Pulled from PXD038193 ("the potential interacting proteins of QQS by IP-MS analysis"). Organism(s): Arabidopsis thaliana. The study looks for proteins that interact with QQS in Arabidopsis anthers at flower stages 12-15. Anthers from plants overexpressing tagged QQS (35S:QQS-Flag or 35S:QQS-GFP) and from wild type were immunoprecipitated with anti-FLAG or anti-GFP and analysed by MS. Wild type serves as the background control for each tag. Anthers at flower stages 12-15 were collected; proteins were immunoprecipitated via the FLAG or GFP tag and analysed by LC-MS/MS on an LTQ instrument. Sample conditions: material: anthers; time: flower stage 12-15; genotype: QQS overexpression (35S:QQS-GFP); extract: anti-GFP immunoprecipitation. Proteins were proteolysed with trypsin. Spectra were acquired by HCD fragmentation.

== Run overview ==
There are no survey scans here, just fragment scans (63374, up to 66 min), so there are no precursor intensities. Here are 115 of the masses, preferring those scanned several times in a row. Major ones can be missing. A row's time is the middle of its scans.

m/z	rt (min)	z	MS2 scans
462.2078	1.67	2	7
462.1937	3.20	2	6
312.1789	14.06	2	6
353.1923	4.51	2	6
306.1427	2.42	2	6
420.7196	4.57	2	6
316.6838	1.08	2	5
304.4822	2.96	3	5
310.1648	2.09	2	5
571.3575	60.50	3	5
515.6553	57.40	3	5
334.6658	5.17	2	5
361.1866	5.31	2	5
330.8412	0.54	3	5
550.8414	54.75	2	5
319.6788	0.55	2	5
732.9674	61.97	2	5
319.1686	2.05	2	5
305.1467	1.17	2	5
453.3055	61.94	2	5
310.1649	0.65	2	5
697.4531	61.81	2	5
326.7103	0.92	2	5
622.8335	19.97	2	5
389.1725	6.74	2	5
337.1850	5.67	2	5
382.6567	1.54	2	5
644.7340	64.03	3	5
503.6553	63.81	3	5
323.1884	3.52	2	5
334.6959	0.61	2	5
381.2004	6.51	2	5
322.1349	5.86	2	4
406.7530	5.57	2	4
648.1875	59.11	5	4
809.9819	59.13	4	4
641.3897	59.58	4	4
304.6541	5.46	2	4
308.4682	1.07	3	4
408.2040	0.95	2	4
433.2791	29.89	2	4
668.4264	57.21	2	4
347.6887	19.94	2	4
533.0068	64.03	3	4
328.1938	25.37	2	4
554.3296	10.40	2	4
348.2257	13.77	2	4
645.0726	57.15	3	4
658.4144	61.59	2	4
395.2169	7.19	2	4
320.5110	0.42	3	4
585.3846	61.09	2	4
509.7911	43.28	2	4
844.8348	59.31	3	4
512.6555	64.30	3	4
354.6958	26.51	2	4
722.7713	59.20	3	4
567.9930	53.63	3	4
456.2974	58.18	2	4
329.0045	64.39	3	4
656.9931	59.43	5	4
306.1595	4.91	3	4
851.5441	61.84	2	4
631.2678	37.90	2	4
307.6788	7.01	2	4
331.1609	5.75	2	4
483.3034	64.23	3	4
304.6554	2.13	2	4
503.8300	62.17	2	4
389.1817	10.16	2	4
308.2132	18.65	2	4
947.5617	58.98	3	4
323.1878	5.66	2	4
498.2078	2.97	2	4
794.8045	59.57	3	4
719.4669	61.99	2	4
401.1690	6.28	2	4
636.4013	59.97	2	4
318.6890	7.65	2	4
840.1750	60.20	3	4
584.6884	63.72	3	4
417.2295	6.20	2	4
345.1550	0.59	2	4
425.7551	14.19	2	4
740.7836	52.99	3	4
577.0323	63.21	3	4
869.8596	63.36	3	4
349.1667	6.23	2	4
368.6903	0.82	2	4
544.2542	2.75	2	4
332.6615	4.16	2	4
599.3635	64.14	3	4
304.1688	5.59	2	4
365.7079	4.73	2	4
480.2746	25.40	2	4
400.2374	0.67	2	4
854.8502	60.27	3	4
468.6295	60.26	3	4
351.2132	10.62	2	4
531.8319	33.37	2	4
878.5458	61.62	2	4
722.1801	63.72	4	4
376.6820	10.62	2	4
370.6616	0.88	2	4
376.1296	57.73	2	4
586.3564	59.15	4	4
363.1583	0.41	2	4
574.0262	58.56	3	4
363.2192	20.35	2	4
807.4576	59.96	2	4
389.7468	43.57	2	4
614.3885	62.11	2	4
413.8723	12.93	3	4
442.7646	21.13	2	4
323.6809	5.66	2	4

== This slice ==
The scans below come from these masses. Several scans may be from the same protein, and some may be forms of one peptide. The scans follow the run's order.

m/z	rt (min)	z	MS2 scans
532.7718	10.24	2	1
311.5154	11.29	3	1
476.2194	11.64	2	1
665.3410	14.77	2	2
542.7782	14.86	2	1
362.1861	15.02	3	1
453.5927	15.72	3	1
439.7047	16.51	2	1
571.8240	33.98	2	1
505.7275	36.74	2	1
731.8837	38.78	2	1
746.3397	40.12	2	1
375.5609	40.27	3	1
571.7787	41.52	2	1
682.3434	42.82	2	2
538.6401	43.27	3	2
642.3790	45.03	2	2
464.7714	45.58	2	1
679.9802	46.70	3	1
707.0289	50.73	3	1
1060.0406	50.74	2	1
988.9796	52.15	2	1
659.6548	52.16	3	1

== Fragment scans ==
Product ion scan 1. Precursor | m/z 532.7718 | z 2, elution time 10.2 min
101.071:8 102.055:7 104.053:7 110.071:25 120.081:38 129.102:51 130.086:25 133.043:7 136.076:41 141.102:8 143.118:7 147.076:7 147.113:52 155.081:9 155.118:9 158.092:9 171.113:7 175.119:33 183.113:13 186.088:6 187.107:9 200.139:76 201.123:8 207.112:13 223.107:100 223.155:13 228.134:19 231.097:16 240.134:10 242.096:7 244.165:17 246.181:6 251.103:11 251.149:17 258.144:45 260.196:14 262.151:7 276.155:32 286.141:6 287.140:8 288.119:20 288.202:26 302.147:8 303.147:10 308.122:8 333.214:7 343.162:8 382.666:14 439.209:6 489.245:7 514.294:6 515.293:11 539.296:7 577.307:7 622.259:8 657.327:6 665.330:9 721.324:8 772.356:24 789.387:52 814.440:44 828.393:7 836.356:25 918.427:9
Top hit: SYGLRPDEK
Assignment confidence: moderate
Protein: PROP1-like PPR domain-containing protein (At1g19520, A0A654ECT9), if the peptide is right
Peak annotations: imm. E 102.055; y1-H2O 129.102; y1-NH3 130.086; imm. Y 136.076; y1 147.113; a2 223.107; b2 251.103; y2-H2O 258.144; y2 276.155; b3 308.122; b5 577.307; b7-NH3 772.356; b7 789.387; y7 814.440; b8 918.427
Apparently also in the isolation window: NIDVEM[+15.9949]NGR, 2+, precursor 532.24. Ions: y1 175.119; b2 228.134; b3 343.162; y5 622.259; y6 721.324; y7 836.356

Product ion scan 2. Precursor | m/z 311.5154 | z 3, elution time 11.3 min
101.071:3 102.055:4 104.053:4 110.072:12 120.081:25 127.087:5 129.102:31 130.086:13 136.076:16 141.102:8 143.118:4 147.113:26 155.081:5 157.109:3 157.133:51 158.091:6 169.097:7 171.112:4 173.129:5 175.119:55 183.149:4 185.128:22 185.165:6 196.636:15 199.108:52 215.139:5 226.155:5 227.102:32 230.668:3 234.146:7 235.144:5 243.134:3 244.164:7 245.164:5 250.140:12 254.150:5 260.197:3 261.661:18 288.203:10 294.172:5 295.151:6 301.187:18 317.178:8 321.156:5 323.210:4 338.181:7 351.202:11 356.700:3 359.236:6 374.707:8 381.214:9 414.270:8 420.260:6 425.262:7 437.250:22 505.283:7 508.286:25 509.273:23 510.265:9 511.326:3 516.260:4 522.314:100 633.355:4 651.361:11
Top hit: IAPEPLHR
Assignment confidence: very high
Protein: 110 kDa U5 small nuclear ribonucleoprotein component CLO (CLO, Q9LNC5) (or a close relative)
Peak annotations: imm. E 102.055; imm. H 110.072; int(AP-CO) 141.102; y1-H2O 157.109; a2 157.133; y1-NH3 158.091; int(AP) 169.097; y1 175.119; b2 185.128; int(PE-CO) 199.108; int(PE) 227.102; y6 3+ 250.140; y4 2+ 261.661; y2-NH3 295.151; y5-H2O 2+ 317.178; y6 2+ 374.707; y3 425.262; y4-NH3 505.283; y4 522.314; y5 651.361

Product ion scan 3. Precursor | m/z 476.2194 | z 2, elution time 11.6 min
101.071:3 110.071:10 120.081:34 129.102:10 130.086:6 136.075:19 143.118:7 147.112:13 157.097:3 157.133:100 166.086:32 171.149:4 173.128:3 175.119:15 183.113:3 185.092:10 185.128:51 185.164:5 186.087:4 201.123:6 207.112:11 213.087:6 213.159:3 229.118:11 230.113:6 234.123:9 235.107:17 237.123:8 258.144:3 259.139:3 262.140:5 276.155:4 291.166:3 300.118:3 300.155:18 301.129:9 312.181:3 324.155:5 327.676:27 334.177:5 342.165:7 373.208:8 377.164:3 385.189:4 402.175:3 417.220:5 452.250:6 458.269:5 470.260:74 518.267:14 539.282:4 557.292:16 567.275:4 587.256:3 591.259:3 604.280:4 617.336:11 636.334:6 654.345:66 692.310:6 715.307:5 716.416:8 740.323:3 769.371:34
Top hit: YHTQGQAF
Assignment confidence: low
Protein: 110 kDa U5 small nuclear ribonucleoprotein component CLO (CLO, Q9LNC5) (or a close relative), if the peptide is right
Peak annotations: imm. Q 101.071; imm. H 110.071; imm. F 120.081; imm. Y 136.075; y1 166.086; y2 237.123; b2 301.129; b3 402.175; b5 587.256; b6 715.307

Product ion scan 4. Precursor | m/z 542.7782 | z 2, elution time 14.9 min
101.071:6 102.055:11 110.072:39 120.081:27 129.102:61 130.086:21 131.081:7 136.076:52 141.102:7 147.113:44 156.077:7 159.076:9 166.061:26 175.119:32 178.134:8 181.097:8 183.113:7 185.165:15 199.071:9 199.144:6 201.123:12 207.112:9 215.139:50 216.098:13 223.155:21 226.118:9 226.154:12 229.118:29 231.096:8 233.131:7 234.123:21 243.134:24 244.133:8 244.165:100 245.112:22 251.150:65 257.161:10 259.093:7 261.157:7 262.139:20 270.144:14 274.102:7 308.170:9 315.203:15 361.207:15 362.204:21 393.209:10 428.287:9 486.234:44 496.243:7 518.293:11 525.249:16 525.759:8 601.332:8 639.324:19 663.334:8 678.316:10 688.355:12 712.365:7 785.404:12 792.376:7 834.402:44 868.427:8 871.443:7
Top hit: LHGVAMDVDK
Assignment confidence: very high
Protein: 110 kDa U5 small nuclear ribonucleoprotein component CLO (CLO, Q9LNC5) (or a close relative)
Peak annotations: imm. H 110.072; y1-H2O 129.102; y1-NH3 130.086; y1 147.113; a2 223.155; y2-NH3 245.112; b2 251.150; y2 262.139; b3 308.170; y3 361.207; y9 2+ 486.234; y6 678.316; y8 834.402

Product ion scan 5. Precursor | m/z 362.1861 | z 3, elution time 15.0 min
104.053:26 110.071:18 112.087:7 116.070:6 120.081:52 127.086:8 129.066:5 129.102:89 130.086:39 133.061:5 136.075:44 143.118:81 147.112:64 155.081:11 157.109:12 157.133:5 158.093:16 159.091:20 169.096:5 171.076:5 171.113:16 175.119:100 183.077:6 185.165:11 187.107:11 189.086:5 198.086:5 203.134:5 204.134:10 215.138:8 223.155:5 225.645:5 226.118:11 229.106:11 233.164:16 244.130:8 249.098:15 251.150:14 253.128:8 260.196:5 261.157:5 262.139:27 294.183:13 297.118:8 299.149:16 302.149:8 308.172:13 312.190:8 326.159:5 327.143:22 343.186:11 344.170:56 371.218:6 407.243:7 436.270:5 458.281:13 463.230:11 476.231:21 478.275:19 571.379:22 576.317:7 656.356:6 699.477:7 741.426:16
Same neutral mass as scan 4, at another charge and at about the same time. Recurring here: that scan's b2, b3, y1 and y2.
Top hit: LHGVAMDVDK
Assignment confidence: very high
Protein: 110 kDa U5 small nuclear ribonucleoprotein component CLO (CLO, Q9LNC5) (or a close relative)
Peak annotations: imm. M 104.053; imm. H 110.071; y1-H2O 129.102; y1-NH3 130.086; y1 147.112; a2 223.155; y2-H2O 244.130; b2 251.150; y2 262.139; b3 308.172; b4 407.243; y4 476.231; b5 478.275

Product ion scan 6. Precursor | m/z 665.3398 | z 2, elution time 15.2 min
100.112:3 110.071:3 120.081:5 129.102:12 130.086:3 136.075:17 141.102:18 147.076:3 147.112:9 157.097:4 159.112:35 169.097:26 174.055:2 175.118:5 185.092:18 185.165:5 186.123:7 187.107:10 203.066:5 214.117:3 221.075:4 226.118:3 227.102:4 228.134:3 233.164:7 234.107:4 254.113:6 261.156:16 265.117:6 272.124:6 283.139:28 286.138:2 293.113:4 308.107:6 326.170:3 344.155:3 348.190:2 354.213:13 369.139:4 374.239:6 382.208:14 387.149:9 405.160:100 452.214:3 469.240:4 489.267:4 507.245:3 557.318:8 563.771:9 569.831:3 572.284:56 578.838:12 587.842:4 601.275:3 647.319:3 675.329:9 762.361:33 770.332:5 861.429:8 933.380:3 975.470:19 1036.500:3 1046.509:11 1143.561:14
Top hit: SVPANVSGEDINK
Assignment confidence: high
Protein: 4-alpha-glucanotransferase DPE2 (DPE2, Q8RXD9)
Peak annotations: y1-H2O 129.102; y1-NH3 130.086; y1 147.112; a2 159.112; b2-H2O 169.097; int(NV-CO) 186.123; b2 187.107; int(NV) 214.117; int(IN) 228.134; y2 261.156; int(PAN) 283.139; y3 374.239; int(VPAN) 382.208; b5-NH3 452.214; b5 469.240; y4 489.267; y11-NH3 2+ 563.771; y11 2+ 572.284; y6 675.329; y7 762.361; y8 861.429; y9 975.470; y10 1046.509; y11 1143.561

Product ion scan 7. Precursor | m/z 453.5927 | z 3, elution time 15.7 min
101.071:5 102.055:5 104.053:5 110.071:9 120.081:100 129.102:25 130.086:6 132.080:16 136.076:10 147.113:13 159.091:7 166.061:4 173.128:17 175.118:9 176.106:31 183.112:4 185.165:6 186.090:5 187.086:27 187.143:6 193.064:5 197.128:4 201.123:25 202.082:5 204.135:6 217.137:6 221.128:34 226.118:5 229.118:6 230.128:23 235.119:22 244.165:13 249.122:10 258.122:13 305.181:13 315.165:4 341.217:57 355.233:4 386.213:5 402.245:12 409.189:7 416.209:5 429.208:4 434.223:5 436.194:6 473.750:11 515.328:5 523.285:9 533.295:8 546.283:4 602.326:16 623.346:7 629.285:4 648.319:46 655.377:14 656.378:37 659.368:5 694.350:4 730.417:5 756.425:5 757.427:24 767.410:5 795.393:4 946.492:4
Top hit: ISIVTDKPQTTR
Assignment confidence: high
Protein: GTPase ERA-like, chloroplastic (At5g66470, Q8VZ74)
Peak annotations: imm. Q 101.071; a2 173.128; y1 175.118; b2-H2O 183.112; b2 201.123; y8 2+ 473.750; y9 2+ 523.285; b10-H2O 2+ 533.295; y5 602.326; y11 2+ 623.346; y6 730.417; y8 946.492
Apparently also in the isolation window: KGQDAEQSLLNR, 3+, precursor 453.57. Ions: y3 402.245; b4 429.208; y4 515.328; b6 629.285

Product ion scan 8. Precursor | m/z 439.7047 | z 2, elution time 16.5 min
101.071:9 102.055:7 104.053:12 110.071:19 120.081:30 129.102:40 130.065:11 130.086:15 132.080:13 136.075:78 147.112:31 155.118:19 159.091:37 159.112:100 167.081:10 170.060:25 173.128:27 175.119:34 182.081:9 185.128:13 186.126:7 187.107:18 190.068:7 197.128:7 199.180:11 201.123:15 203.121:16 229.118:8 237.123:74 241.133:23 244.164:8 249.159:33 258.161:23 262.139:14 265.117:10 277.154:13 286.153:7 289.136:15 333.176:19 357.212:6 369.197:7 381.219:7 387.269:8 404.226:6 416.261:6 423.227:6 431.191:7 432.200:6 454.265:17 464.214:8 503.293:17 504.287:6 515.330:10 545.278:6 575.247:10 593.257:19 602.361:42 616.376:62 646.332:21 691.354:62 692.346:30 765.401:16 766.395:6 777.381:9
Top hit: WVEMADK
Assignment confidence: high
Protein: PROP1-like PPR domain-containing protein (At1g19520, A0A654ECT9)
Peak annotations: imm. E 102.055; imm. M 104.053; y1-H2O 129.102; y1-NH3 130.086; y1 147.112; imm. W 159.091; a2 258.161; y2 262.139; b2 286.153; y3 333.176; precursor-NH3 2+ 431.191; y4 464.214; y5-H2O 575.247; y5 593.257

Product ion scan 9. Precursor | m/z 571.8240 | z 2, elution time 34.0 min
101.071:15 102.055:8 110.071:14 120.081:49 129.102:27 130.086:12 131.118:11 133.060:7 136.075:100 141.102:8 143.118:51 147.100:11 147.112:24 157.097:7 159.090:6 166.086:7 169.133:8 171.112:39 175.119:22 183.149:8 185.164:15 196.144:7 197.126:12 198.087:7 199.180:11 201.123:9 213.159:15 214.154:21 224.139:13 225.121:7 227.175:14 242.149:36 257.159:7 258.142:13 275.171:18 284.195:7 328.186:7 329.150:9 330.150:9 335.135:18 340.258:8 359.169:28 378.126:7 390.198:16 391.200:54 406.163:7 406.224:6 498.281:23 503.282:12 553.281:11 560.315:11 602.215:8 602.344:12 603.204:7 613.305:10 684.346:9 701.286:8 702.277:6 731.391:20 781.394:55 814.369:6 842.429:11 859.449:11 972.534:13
Top hit: AVLQEVLDQK
Assignment confidence: very high
Protein: Translation initiation factor eIF2B subunit gamma (At5g19485, Q1G3F7)
Peak annotations: imm. Q 101.071; imm. E 102.055; y1-H2O 129.102; y1-NH3 130.086; a2 143.118; y1 147.112; b2 171.112; y2-H2O 257.159; y2-NH3 258.142; y2 275.171; b3 284.195; int(VLD) 328.186; y3 390.198; y4 503.282; y5 602.344; y6 731.391; y7-NH3 842.429; y7 859.449; y8 972.534

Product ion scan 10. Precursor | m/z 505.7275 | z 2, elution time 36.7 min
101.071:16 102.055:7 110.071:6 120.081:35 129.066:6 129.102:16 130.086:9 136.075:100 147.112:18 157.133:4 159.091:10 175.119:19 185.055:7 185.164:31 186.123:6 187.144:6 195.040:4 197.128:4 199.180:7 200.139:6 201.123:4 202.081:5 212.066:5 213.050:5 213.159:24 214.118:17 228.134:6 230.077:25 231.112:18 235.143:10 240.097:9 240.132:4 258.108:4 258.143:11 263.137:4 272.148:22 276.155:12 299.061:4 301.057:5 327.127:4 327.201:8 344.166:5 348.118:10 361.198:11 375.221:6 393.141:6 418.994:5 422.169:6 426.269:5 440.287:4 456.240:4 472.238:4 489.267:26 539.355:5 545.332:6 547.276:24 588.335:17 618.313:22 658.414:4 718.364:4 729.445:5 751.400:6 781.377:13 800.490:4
Top hit: DNYAWWR
Assignment confidence: high
Protein: 4-alpha-glucanotransferase DPE2 (DPE2, Q8RXD9)
Peak annotations: imm. Y 136.075; imm. W 159.091; y1 175.119; a2 202.081; b2-H2O 212.066; b2-NH3 213.050; b2 230.077; y2 361.198; b3 393.141; y3 547.276; y4 618.313; y5 781.377
Apparently also in the isolation window: VPHANQAAALIDAVK, 3+, precursor 506.62. Ions: y1 147.112; b2 197.128; y5 545.332; y6 658.414; b7 718.364; y7 729.445; y8 800.490

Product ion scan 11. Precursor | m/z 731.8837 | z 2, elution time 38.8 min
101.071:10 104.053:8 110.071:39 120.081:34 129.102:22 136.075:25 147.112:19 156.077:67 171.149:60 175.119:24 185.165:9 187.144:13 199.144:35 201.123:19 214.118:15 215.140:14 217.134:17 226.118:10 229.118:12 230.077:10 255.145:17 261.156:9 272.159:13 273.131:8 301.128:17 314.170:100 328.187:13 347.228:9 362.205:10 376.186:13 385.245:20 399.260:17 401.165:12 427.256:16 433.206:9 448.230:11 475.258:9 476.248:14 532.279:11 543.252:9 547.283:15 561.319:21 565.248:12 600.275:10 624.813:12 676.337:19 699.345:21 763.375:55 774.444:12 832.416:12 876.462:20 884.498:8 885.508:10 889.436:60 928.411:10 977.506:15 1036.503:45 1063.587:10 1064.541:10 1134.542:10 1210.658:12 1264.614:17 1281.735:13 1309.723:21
Top hit: VVDLFGVGEANSQK
Assignment confidence: very high
Protein: Dual specificity protein phosphatase 1B (DSPTP1B, Q9M8K7)
Peak annotations: imm. Q 101.071; imm. F 120.081; y1-H2O 129.102; y1 147.112; a2 171.149; b2 199.144; int(GVG) 214.118; b3 314.170; int(VDL) 328.187; y3 362.205; int(DLF) 376.186; a4 399.260; b4 427.256; int(DLFG) 433.206; int(VDLF) 475.258; y4 476.248; y5 547.283; y8 832.416; y9 889.436; y10 1036.503; y12 1264.614

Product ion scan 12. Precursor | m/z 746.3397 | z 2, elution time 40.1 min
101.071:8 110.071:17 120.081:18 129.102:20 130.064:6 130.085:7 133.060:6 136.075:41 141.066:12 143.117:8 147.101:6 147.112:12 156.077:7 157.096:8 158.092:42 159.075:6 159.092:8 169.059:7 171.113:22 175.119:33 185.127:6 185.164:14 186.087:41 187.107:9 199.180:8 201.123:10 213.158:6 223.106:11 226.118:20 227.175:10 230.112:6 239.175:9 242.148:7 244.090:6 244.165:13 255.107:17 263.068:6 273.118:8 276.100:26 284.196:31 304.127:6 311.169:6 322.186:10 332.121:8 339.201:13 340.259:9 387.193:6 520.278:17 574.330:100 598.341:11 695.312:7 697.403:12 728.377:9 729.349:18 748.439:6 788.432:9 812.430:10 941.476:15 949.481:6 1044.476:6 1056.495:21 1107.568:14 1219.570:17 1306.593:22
Top hit: NASYDEDVYIFR
Assignment confidence: very high
Protein: 110 kDa U5 small nuclear ribonucleoprotein component CLO (CLO, Q9LNC5) (or a close relative)
Peak annotations: imm. F 120.081; imm. Y 136.075; a2 158.092; b2-NH3 169.059; y1 175.119; b2 186.087; b3-H2O 255.107; b3 273.118; y2 322.186; y4 598.341; y5 697.403; y6 812.430; y7 941.476; y8 1056.495; y9 1219.570; y10 1306.593

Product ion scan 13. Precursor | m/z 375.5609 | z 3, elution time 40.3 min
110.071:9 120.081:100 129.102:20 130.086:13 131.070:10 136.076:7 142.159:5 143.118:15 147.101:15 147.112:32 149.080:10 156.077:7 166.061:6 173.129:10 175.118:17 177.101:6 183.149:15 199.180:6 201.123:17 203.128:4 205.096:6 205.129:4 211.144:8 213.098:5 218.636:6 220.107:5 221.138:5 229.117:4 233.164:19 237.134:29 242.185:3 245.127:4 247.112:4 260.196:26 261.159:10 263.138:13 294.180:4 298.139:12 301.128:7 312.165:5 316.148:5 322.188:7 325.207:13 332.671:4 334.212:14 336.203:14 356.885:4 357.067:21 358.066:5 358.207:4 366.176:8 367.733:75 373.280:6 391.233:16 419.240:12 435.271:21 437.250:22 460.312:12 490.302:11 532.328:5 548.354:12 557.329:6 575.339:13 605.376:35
Top hit: VHVTLDSLLK
Assignment confidence: very high
Protein: 4-alpha-glucanotransferase DPE2 (DPE2, Q8RXD9)
Peak annotations: imm. H 110.071; y1-H2O 129.102; y1-NH3 130.086; y1 147.112; b2 237.134; y2-H2O 242.185; y2 260.196; int(LDS-H2O) 298.139; int(LDS) 316.148; b3 336.203; y3 373.280; b4-H2O 419.240; b4 437.250; y4 460.312; b5-H2O 532.328; y5-H2O 557.329; y5 575.339

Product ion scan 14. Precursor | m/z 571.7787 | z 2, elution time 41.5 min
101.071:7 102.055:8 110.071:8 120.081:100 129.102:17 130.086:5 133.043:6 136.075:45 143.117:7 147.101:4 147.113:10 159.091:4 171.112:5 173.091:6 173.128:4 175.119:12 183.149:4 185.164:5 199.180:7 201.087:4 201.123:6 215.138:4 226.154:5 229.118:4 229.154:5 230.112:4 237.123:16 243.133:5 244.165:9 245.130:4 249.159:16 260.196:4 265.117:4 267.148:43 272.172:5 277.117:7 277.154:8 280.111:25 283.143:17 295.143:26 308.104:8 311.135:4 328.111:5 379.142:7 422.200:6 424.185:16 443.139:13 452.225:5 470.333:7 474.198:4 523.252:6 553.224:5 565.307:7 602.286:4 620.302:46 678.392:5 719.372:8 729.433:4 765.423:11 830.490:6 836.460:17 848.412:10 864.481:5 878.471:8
Top hit: FFEVPTGW[+31.9898]K
Assignment confidence: high
Protein: Probable phosphoglucomutase, cytoplasmic 1 (At1g23190, O49299) (or a close relative)
Peak annotations: imm. E 102.055; imm. F 120.081; y1-H2O 129.102; y1-NH3 130.086; y1 147.113; imm. W 159.091; int(EV-CO) 201.123; int(EV) 229.118; a2 267.148; int(FE) 277.117; b2 295.143; y3 422.200; b3 424.185; int(PTGW[+31.9898]) 474.198; b4 523.252; b5-H2O 602.286; b5 620.302; y6 719.372; y7 848.412

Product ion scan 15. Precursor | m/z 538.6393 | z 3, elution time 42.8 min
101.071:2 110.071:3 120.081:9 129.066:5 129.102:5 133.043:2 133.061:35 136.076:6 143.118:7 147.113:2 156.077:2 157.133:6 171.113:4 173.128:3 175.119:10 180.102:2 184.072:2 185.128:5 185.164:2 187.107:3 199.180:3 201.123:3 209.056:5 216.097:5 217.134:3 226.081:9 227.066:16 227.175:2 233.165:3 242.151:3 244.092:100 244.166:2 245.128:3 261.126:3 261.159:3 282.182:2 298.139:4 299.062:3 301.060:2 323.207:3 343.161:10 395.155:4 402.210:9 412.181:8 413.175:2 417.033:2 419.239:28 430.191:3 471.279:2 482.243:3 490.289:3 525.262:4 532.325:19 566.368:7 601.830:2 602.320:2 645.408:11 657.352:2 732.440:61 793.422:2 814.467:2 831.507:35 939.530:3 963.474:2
Top hit: AVLQEVLDQKPAFR
Assignment confidence: low
Not ruled out: AVLQEVLDQKAPFR (very low)
Two adjacent residues could be the other way round.
Protein: Translation initiation factor eIF2B subunit gamma (At5g19485, Q1G3F7), if the peptide is right
Peak annotations for the leading candidate: imm. Q 101.071; imm. F 120.081; a2 143.118; b2 171.113; y1 175.119; y10 2+ 601.830; y11-NH3 2+ 657.352
Apparently also in the isolation window: DQVSIIPFR, 2+, precursor 537.80. Ions: b2 244.092; b3 343.161; y3 419.239; b4 430.191; y4 532.325; y5 645.408; y6 732.440; y7 831.507

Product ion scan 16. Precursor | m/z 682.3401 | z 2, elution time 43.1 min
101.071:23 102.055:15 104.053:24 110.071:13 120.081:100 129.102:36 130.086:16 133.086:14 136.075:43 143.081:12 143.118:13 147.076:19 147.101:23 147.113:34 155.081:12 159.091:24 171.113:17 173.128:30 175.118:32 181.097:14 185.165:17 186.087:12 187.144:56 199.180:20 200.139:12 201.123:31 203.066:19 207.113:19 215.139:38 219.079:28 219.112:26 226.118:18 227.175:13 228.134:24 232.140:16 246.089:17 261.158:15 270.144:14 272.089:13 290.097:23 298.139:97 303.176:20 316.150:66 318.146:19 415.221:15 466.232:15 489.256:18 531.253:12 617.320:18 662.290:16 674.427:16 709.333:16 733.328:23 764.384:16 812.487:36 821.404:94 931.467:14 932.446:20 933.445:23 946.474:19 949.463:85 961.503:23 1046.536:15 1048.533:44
Top hit: DSIVQGFQWGAR
Assignment confidence: very high
Protein: 110 kDa U5 small nuclear ribonucleoprotein component CLO (CLO, Q9LNC5) (or a close relative)
Peak annotations: imm. Q 101.071; imm. F 120.081; imm. W 159.091; y1 175.118; b2 203.066; b3-H2O 298.139; y3 303.176; b3 316.150; b4 415.221; y4 489.256; y5 617.320; y6 764.384; y7 821.404; y8-NH3 932.446; y8-NH3 iso1 933.445; y8 949.463; y9 1048.533

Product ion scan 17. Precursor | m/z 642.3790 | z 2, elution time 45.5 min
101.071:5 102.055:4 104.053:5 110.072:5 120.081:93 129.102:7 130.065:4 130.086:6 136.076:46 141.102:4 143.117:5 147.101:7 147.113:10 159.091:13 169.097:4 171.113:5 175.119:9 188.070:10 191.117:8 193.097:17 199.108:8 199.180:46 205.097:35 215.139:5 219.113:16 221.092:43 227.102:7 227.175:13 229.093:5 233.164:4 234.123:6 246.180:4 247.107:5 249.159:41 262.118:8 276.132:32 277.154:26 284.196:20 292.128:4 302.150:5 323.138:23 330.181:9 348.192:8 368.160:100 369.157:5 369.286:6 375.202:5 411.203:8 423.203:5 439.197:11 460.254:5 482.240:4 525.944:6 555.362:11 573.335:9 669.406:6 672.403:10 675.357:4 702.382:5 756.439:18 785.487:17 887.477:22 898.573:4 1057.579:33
Top hit: LIGLMSNPALVR
Assignment confidence: very high
Protein: 110 kDa U5 small nuclear ribonucleoprotein component CLO (CLO, Q9LNC5) (or a close relative)
Peak annotations: imm. M 104.053; y1 175.119; a2 199.180; b2 227.175; b3 284.196; y5 555.362; y6 669.406; y7 756.439; y8 887.477; y10 1057.579

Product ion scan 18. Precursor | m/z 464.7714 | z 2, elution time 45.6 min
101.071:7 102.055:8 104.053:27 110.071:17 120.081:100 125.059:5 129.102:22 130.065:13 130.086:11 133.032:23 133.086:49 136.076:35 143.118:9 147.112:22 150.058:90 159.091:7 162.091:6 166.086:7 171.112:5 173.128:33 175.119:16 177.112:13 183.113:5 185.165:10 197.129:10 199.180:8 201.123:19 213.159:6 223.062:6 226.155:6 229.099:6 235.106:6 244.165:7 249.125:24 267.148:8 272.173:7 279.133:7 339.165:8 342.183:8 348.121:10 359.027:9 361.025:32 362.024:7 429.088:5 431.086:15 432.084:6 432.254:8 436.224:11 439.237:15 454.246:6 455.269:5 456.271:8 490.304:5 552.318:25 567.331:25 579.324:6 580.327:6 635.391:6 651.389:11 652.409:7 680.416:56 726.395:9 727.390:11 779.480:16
Top hit: KPPMLLVM
Assignment confidence: very high
Protein: GTPase ERA-like, chloroplastic (At5g66470, Q8VZ74)
Peak annotations: imm. M 104.053; y1 150.058; b2 226.155; y2 249.125; int(PML) 342.183; int(PPML) 439.237; b4 454.246; int(PMLL) 455.269; int(PPMLL) 552.318; b5 567.331; int(PPMLLV) 651.389; b6 680.416; b7 779.480

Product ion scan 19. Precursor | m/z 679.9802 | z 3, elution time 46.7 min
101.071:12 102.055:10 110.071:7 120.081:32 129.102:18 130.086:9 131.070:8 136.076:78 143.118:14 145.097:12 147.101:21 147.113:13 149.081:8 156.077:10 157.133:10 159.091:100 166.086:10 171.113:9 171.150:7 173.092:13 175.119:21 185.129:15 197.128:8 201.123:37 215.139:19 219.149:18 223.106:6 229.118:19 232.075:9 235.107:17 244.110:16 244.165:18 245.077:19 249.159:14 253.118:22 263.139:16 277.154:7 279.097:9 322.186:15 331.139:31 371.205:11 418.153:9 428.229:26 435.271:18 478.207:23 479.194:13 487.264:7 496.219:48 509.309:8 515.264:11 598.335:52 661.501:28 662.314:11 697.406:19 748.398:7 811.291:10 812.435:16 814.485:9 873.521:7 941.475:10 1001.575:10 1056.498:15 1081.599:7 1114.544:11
Against scan 12, the neutral mass is about 546.25 Da heavier. Shared peaks include scan 12's y1, y2, y4, y5, y6, y7 and y8.
Top hit: TATLC[+57.0215]NASYDEDVYIFR
Assignment confidence: very high
Protein: 110 kDa U5 small nuclear ribonucleoprotein component CLO (CLO, Q9LNC5) (or a close relative)
Peak annotations: imm. E 102.055; imm. F 120.081; imm. Y 136.076; a2 145.097; b2 173.092; y1 175.119; y2 322.186; y3 435.271; y4 598.335; y5 697.406; y6 812.435; y7 941.475; y8 1056.498

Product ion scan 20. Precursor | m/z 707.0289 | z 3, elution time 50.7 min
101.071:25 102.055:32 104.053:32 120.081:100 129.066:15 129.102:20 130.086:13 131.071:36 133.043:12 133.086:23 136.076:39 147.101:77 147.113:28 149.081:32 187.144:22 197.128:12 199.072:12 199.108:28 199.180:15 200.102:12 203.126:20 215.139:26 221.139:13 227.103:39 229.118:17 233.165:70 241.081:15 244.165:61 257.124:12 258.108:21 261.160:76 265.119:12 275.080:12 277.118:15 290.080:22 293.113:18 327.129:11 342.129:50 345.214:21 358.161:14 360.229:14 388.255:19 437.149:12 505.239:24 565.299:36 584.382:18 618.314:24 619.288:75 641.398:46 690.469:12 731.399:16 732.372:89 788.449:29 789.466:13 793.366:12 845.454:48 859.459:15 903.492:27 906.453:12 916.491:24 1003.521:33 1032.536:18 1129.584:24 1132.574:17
Top hit: IFVEELGAQESALLNC[+57.0215]TPK
Assignment confidence: very high
Protein: Probable phosphoglucomutase, cytoplasmic 1 (At1g23190, O49299)
Peak annotations: imm. Q 101.071; imm. E 102.055; imm. F 120.081; int(GA) 129.066; y1-H2O 129.102; y1-NH3 130.086; imm. C(cam) 133.043; y1 147.113; int(TP) 199.108; int(AQ) 200.102; int(VE) 229.118; a2 233.165; y2 244.165; int(GAQ) 257.124; int(QE) 258.108; b2 261.160; int(NC[+57.0215]) 275.080; y3 345.214; int(VEE) 358.161; b3 360.229; y4 505.239; b5 618.314; y5 619.288; b6 731.399; y6 732.372; y7 845.454; b8 859.459; y8 916.491; y9 1003.521; y10 1132.574
Apparently also in the isolation window: YEC[+57.0215]EFEMPEDFGPVGAIK, 3+, precursor 706.65. Ions: b2 293.113; y4 388.255; y6 584.382; y7 641.398; y9 903.492; y10 1032.536; y11 1129.584

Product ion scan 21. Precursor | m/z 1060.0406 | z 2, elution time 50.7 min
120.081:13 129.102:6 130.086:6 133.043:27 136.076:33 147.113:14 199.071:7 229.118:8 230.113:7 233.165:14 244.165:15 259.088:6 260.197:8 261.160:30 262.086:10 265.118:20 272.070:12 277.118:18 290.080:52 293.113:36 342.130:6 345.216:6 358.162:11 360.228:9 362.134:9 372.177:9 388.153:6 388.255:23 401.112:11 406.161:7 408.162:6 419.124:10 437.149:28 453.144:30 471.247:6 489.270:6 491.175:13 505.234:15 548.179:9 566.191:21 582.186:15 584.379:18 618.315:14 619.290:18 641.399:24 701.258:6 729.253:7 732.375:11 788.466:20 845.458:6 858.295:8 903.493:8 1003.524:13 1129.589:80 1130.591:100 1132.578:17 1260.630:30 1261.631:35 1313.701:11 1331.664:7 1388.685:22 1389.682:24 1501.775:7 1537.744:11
The same neutral mass as scan 20, at another charge and at about the same time. Recurring here: scan 20's y1, y2, y3, y5, y6, y7, y9 and y10.
Top hit: IFVEELGAQESALLNC[+57.0215]TPK
Assignment confidence: very high
Protein: Probable phosphoglucomutase, cytoplasmic 1 (At1g23190, O49299)
Peak annotations: imm. F 120.081; y1-H2O 129.102; y1-NH3 130.086; imm. C(cam) 133.043; y1 147.113; a2 233.165; y2 244.165; b2 261.160; y3 345.216; int(VEE) 358.162; b3 360.228; int(EEL) 372.177; int(VEEL) 471.247; b4 489.270; b5 618.315; y5 619.290; y6 732.375; y7 845.458; y9 1003.524; y10 1132.578; y11 1260.630; y11 iso1 1261.631; y12 1331.664; y13 1388.685; y14 1501.775
Apparently also in the isolation window: YEC[+57.0215]EFEMPEDFGPVGAIK, 2+, precursor 1059.46. Ions: y2 260.197; b2 293.113; y4 388.255; b3 453.144; b4 582.186; y6 584.379; y7 641.399; b5 729.253; y8 788.466; b6 858.295; y9 903.493; y11 1129.589; y13 1389.682

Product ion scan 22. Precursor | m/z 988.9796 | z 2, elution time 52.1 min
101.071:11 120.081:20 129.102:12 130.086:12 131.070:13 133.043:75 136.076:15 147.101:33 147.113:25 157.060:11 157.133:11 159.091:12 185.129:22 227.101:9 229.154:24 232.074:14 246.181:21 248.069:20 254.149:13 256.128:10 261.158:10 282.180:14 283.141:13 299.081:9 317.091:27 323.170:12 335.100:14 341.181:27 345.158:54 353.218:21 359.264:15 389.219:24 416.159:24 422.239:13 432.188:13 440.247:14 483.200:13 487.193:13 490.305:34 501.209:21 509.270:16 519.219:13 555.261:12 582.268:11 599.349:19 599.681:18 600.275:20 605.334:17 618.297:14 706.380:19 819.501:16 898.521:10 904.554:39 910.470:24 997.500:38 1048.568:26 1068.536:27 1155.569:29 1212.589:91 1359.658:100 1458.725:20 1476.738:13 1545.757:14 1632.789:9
Top hit: LAC[+57.0215]SSVFGSASGFTDMLVK
Assignment confidence: very high
Protein: 110 kDa U5 small nuclear ribonucleoprotein component CLO (CLO, Q9LNC5) (or a close relative)
Peak annotations: imm. F 120.081; y1-H2O 129.102; y1-NH3 130.086; imm. C(cam) 133.043; y1 147.113; a2 157.133; b2 185.129; y2-NH3 229.154; int(AC[+57.0215]) 232.074; y2 246.181; int(C[+57.0215]S) 248.069; int(C[+57.0215]SS-H2O) 317.091; int(C[+57.0215]SS) 335.100; b3 345.158; y3 359.264; b4 432.188; y4 490.305; b5-H2O 501.209; b5 519.219; b6-H2O 600.275; y5 605.334; y6 706.380; y8 910.470; y9 997.500; y10 1068.536; y11 1155.569; y12 1212.589; y13 1359.658; y14 1458.725; y15 1545.757; y16 1632.789

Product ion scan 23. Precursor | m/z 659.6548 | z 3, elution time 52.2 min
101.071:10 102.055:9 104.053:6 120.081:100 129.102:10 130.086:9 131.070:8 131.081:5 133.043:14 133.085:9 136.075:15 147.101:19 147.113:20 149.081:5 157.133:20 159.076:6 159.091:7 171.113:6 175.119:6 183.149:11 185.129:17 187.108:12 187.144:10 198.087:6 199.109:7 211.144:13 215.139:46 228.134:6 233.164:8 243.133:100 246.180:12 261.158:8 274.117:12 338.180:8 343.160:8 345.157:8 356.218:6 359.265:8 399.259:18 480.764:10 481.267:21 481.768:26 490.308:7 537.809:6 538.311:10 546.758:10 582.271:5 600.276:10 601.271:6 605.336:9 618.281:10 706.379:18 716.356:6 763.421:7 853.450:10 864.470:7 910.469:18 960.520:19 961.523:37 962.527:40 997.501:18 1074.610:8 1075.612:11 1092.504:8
The same neutral mass as scan 22, at another charge and at about the same time. The peaks in common include that scan's y1, y2, y3, y4, y5, y6, y8 and y9.
Top hit: LAC[+57.0215]SSVFGSASGFTDMLVK
Assignment confidence: very high
Protein: 110 kDa U5 small nuclear ribonucleoprotein component CLO (CLO, Q9LNC5) (or a close relative)
Peak annotations: imm. M 104.053; imm. F 120.081; y1-H2O 129.102; y1-NH3 130.086; imm. C(cam) 133.043; y1 147.113; a2 157.133; b2 185.129; y2 246.180; b3 345.157; y3 359.265; y4 490.308; b6-H2O 600.276; y5 605.336; b6 618.281; y6 706.379; y7 853.450; y8 910.469; y9 997.501

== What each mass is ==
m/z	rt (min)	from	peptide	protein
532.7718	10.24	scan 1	SYGLRPDEK (uncertain)	PROP1-like PPR domain-containing protein (A0A654ECT9), if the peptide is right
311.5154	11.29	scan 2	IAPEPLHR	CLO (or a close relative)
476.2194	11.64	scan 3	YHTQGQAF (uncertain)	CLO (or a close relative), if the peptide is right
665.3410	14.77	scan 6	SVPANVSGEDINK	DPE2
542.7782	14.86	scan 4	LHGVAMDVDK	CLO (or a close relative)
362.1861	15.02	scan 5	LHGVAMDVDK	CLO (or a close relative)
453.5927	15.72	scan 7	ISIVTDKPQTTR	At5g66470
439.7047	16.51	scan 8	WVEMADK	PROP1-like PPR domain-containing protein (A0A654ECT9)
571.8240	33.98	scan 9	AVLQEVLDQK	Translation initiation factor eIF2B subunit gamma (Q1G3F7)
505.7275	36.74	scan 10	DNYAWWR	DPE2
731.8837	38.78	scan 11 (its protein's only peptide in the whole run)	VVDLFGVGEANSQK	DSPTP1B (rests on one peptide)
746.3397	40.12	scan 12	NASYDEDVYIFR	CLO (or a close relative)
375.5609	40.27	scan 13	VHVTLDSLLK	DPE2
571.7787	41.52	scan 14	FFEVPTGW[+31.9898]K	At1g23190 (or a close relative)
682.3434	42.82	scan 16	DSIVQGFQWGAR	CLO (or a close relative)
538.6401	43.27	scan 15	AVLQEVLDQKPAFR (uncertain)	Translation initiation factor eIF2B subunit gamma (Q1G3F7), if the peptide is right
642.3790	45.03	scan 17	LIGLMSNPALVR	CLO (or a close relative)
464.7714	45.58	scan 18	KPPMLLVM	At5g66470
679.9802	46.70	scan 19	TATLC[+57.0215]NASYDEDVYIFR	CLO (or a close relative)
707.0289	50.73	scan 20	IFVEELGAQESALLNC[+57.0215]TPK	At1g23190
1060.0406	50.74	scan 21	IFVEELGAQESALLNC[+57.0215]TPK	At1g23190
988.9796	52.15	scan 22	LAC[+57.0215]SSVFGSASGFTDMLVK	CLO (or a close relative)
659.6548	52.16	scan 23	LAC[+57.0215]SSVFGSASGFTDMLVK	CLO (or a close relative)

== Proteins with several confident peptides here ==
- Scans 2, 4, 5, 12, 16, 17, 19, 22 and 23: 7 peptides of 110 kDa U5 small nuclear ribonucleoprotein component CLO (CLO, Q9LNC5). These scans cover residues 128-139, 343-352, 432-450, 576-592, 778-789 and 810-817 of its 987 residues. Each could also come from a close relative. Scan 3 may belong here too.
- Scans 6, 10 and 13: 3 peptides of 4-alpha-glucanotransferase DPE2 (DPE2, Q8RXD9). These scans cover residues 541-547, 901-910 and 928-940 of its 955 residues.
- Scans 7 and 18: 2 peptides of GTPase ERA-like, chloroplastic (At5g66470, Q8VZ74). These scans cover residues 154-165 and 240-247 of its 427 residues.
- Scans 14, 20 and 21: 2 peptides of Probable phosphoglucomutase, cytoplasmic 1 (At1g23190, O49299). These scans cover residues 240-258 and 362-370 of its 583 residues. 1 of the peptides could also come from a close relative.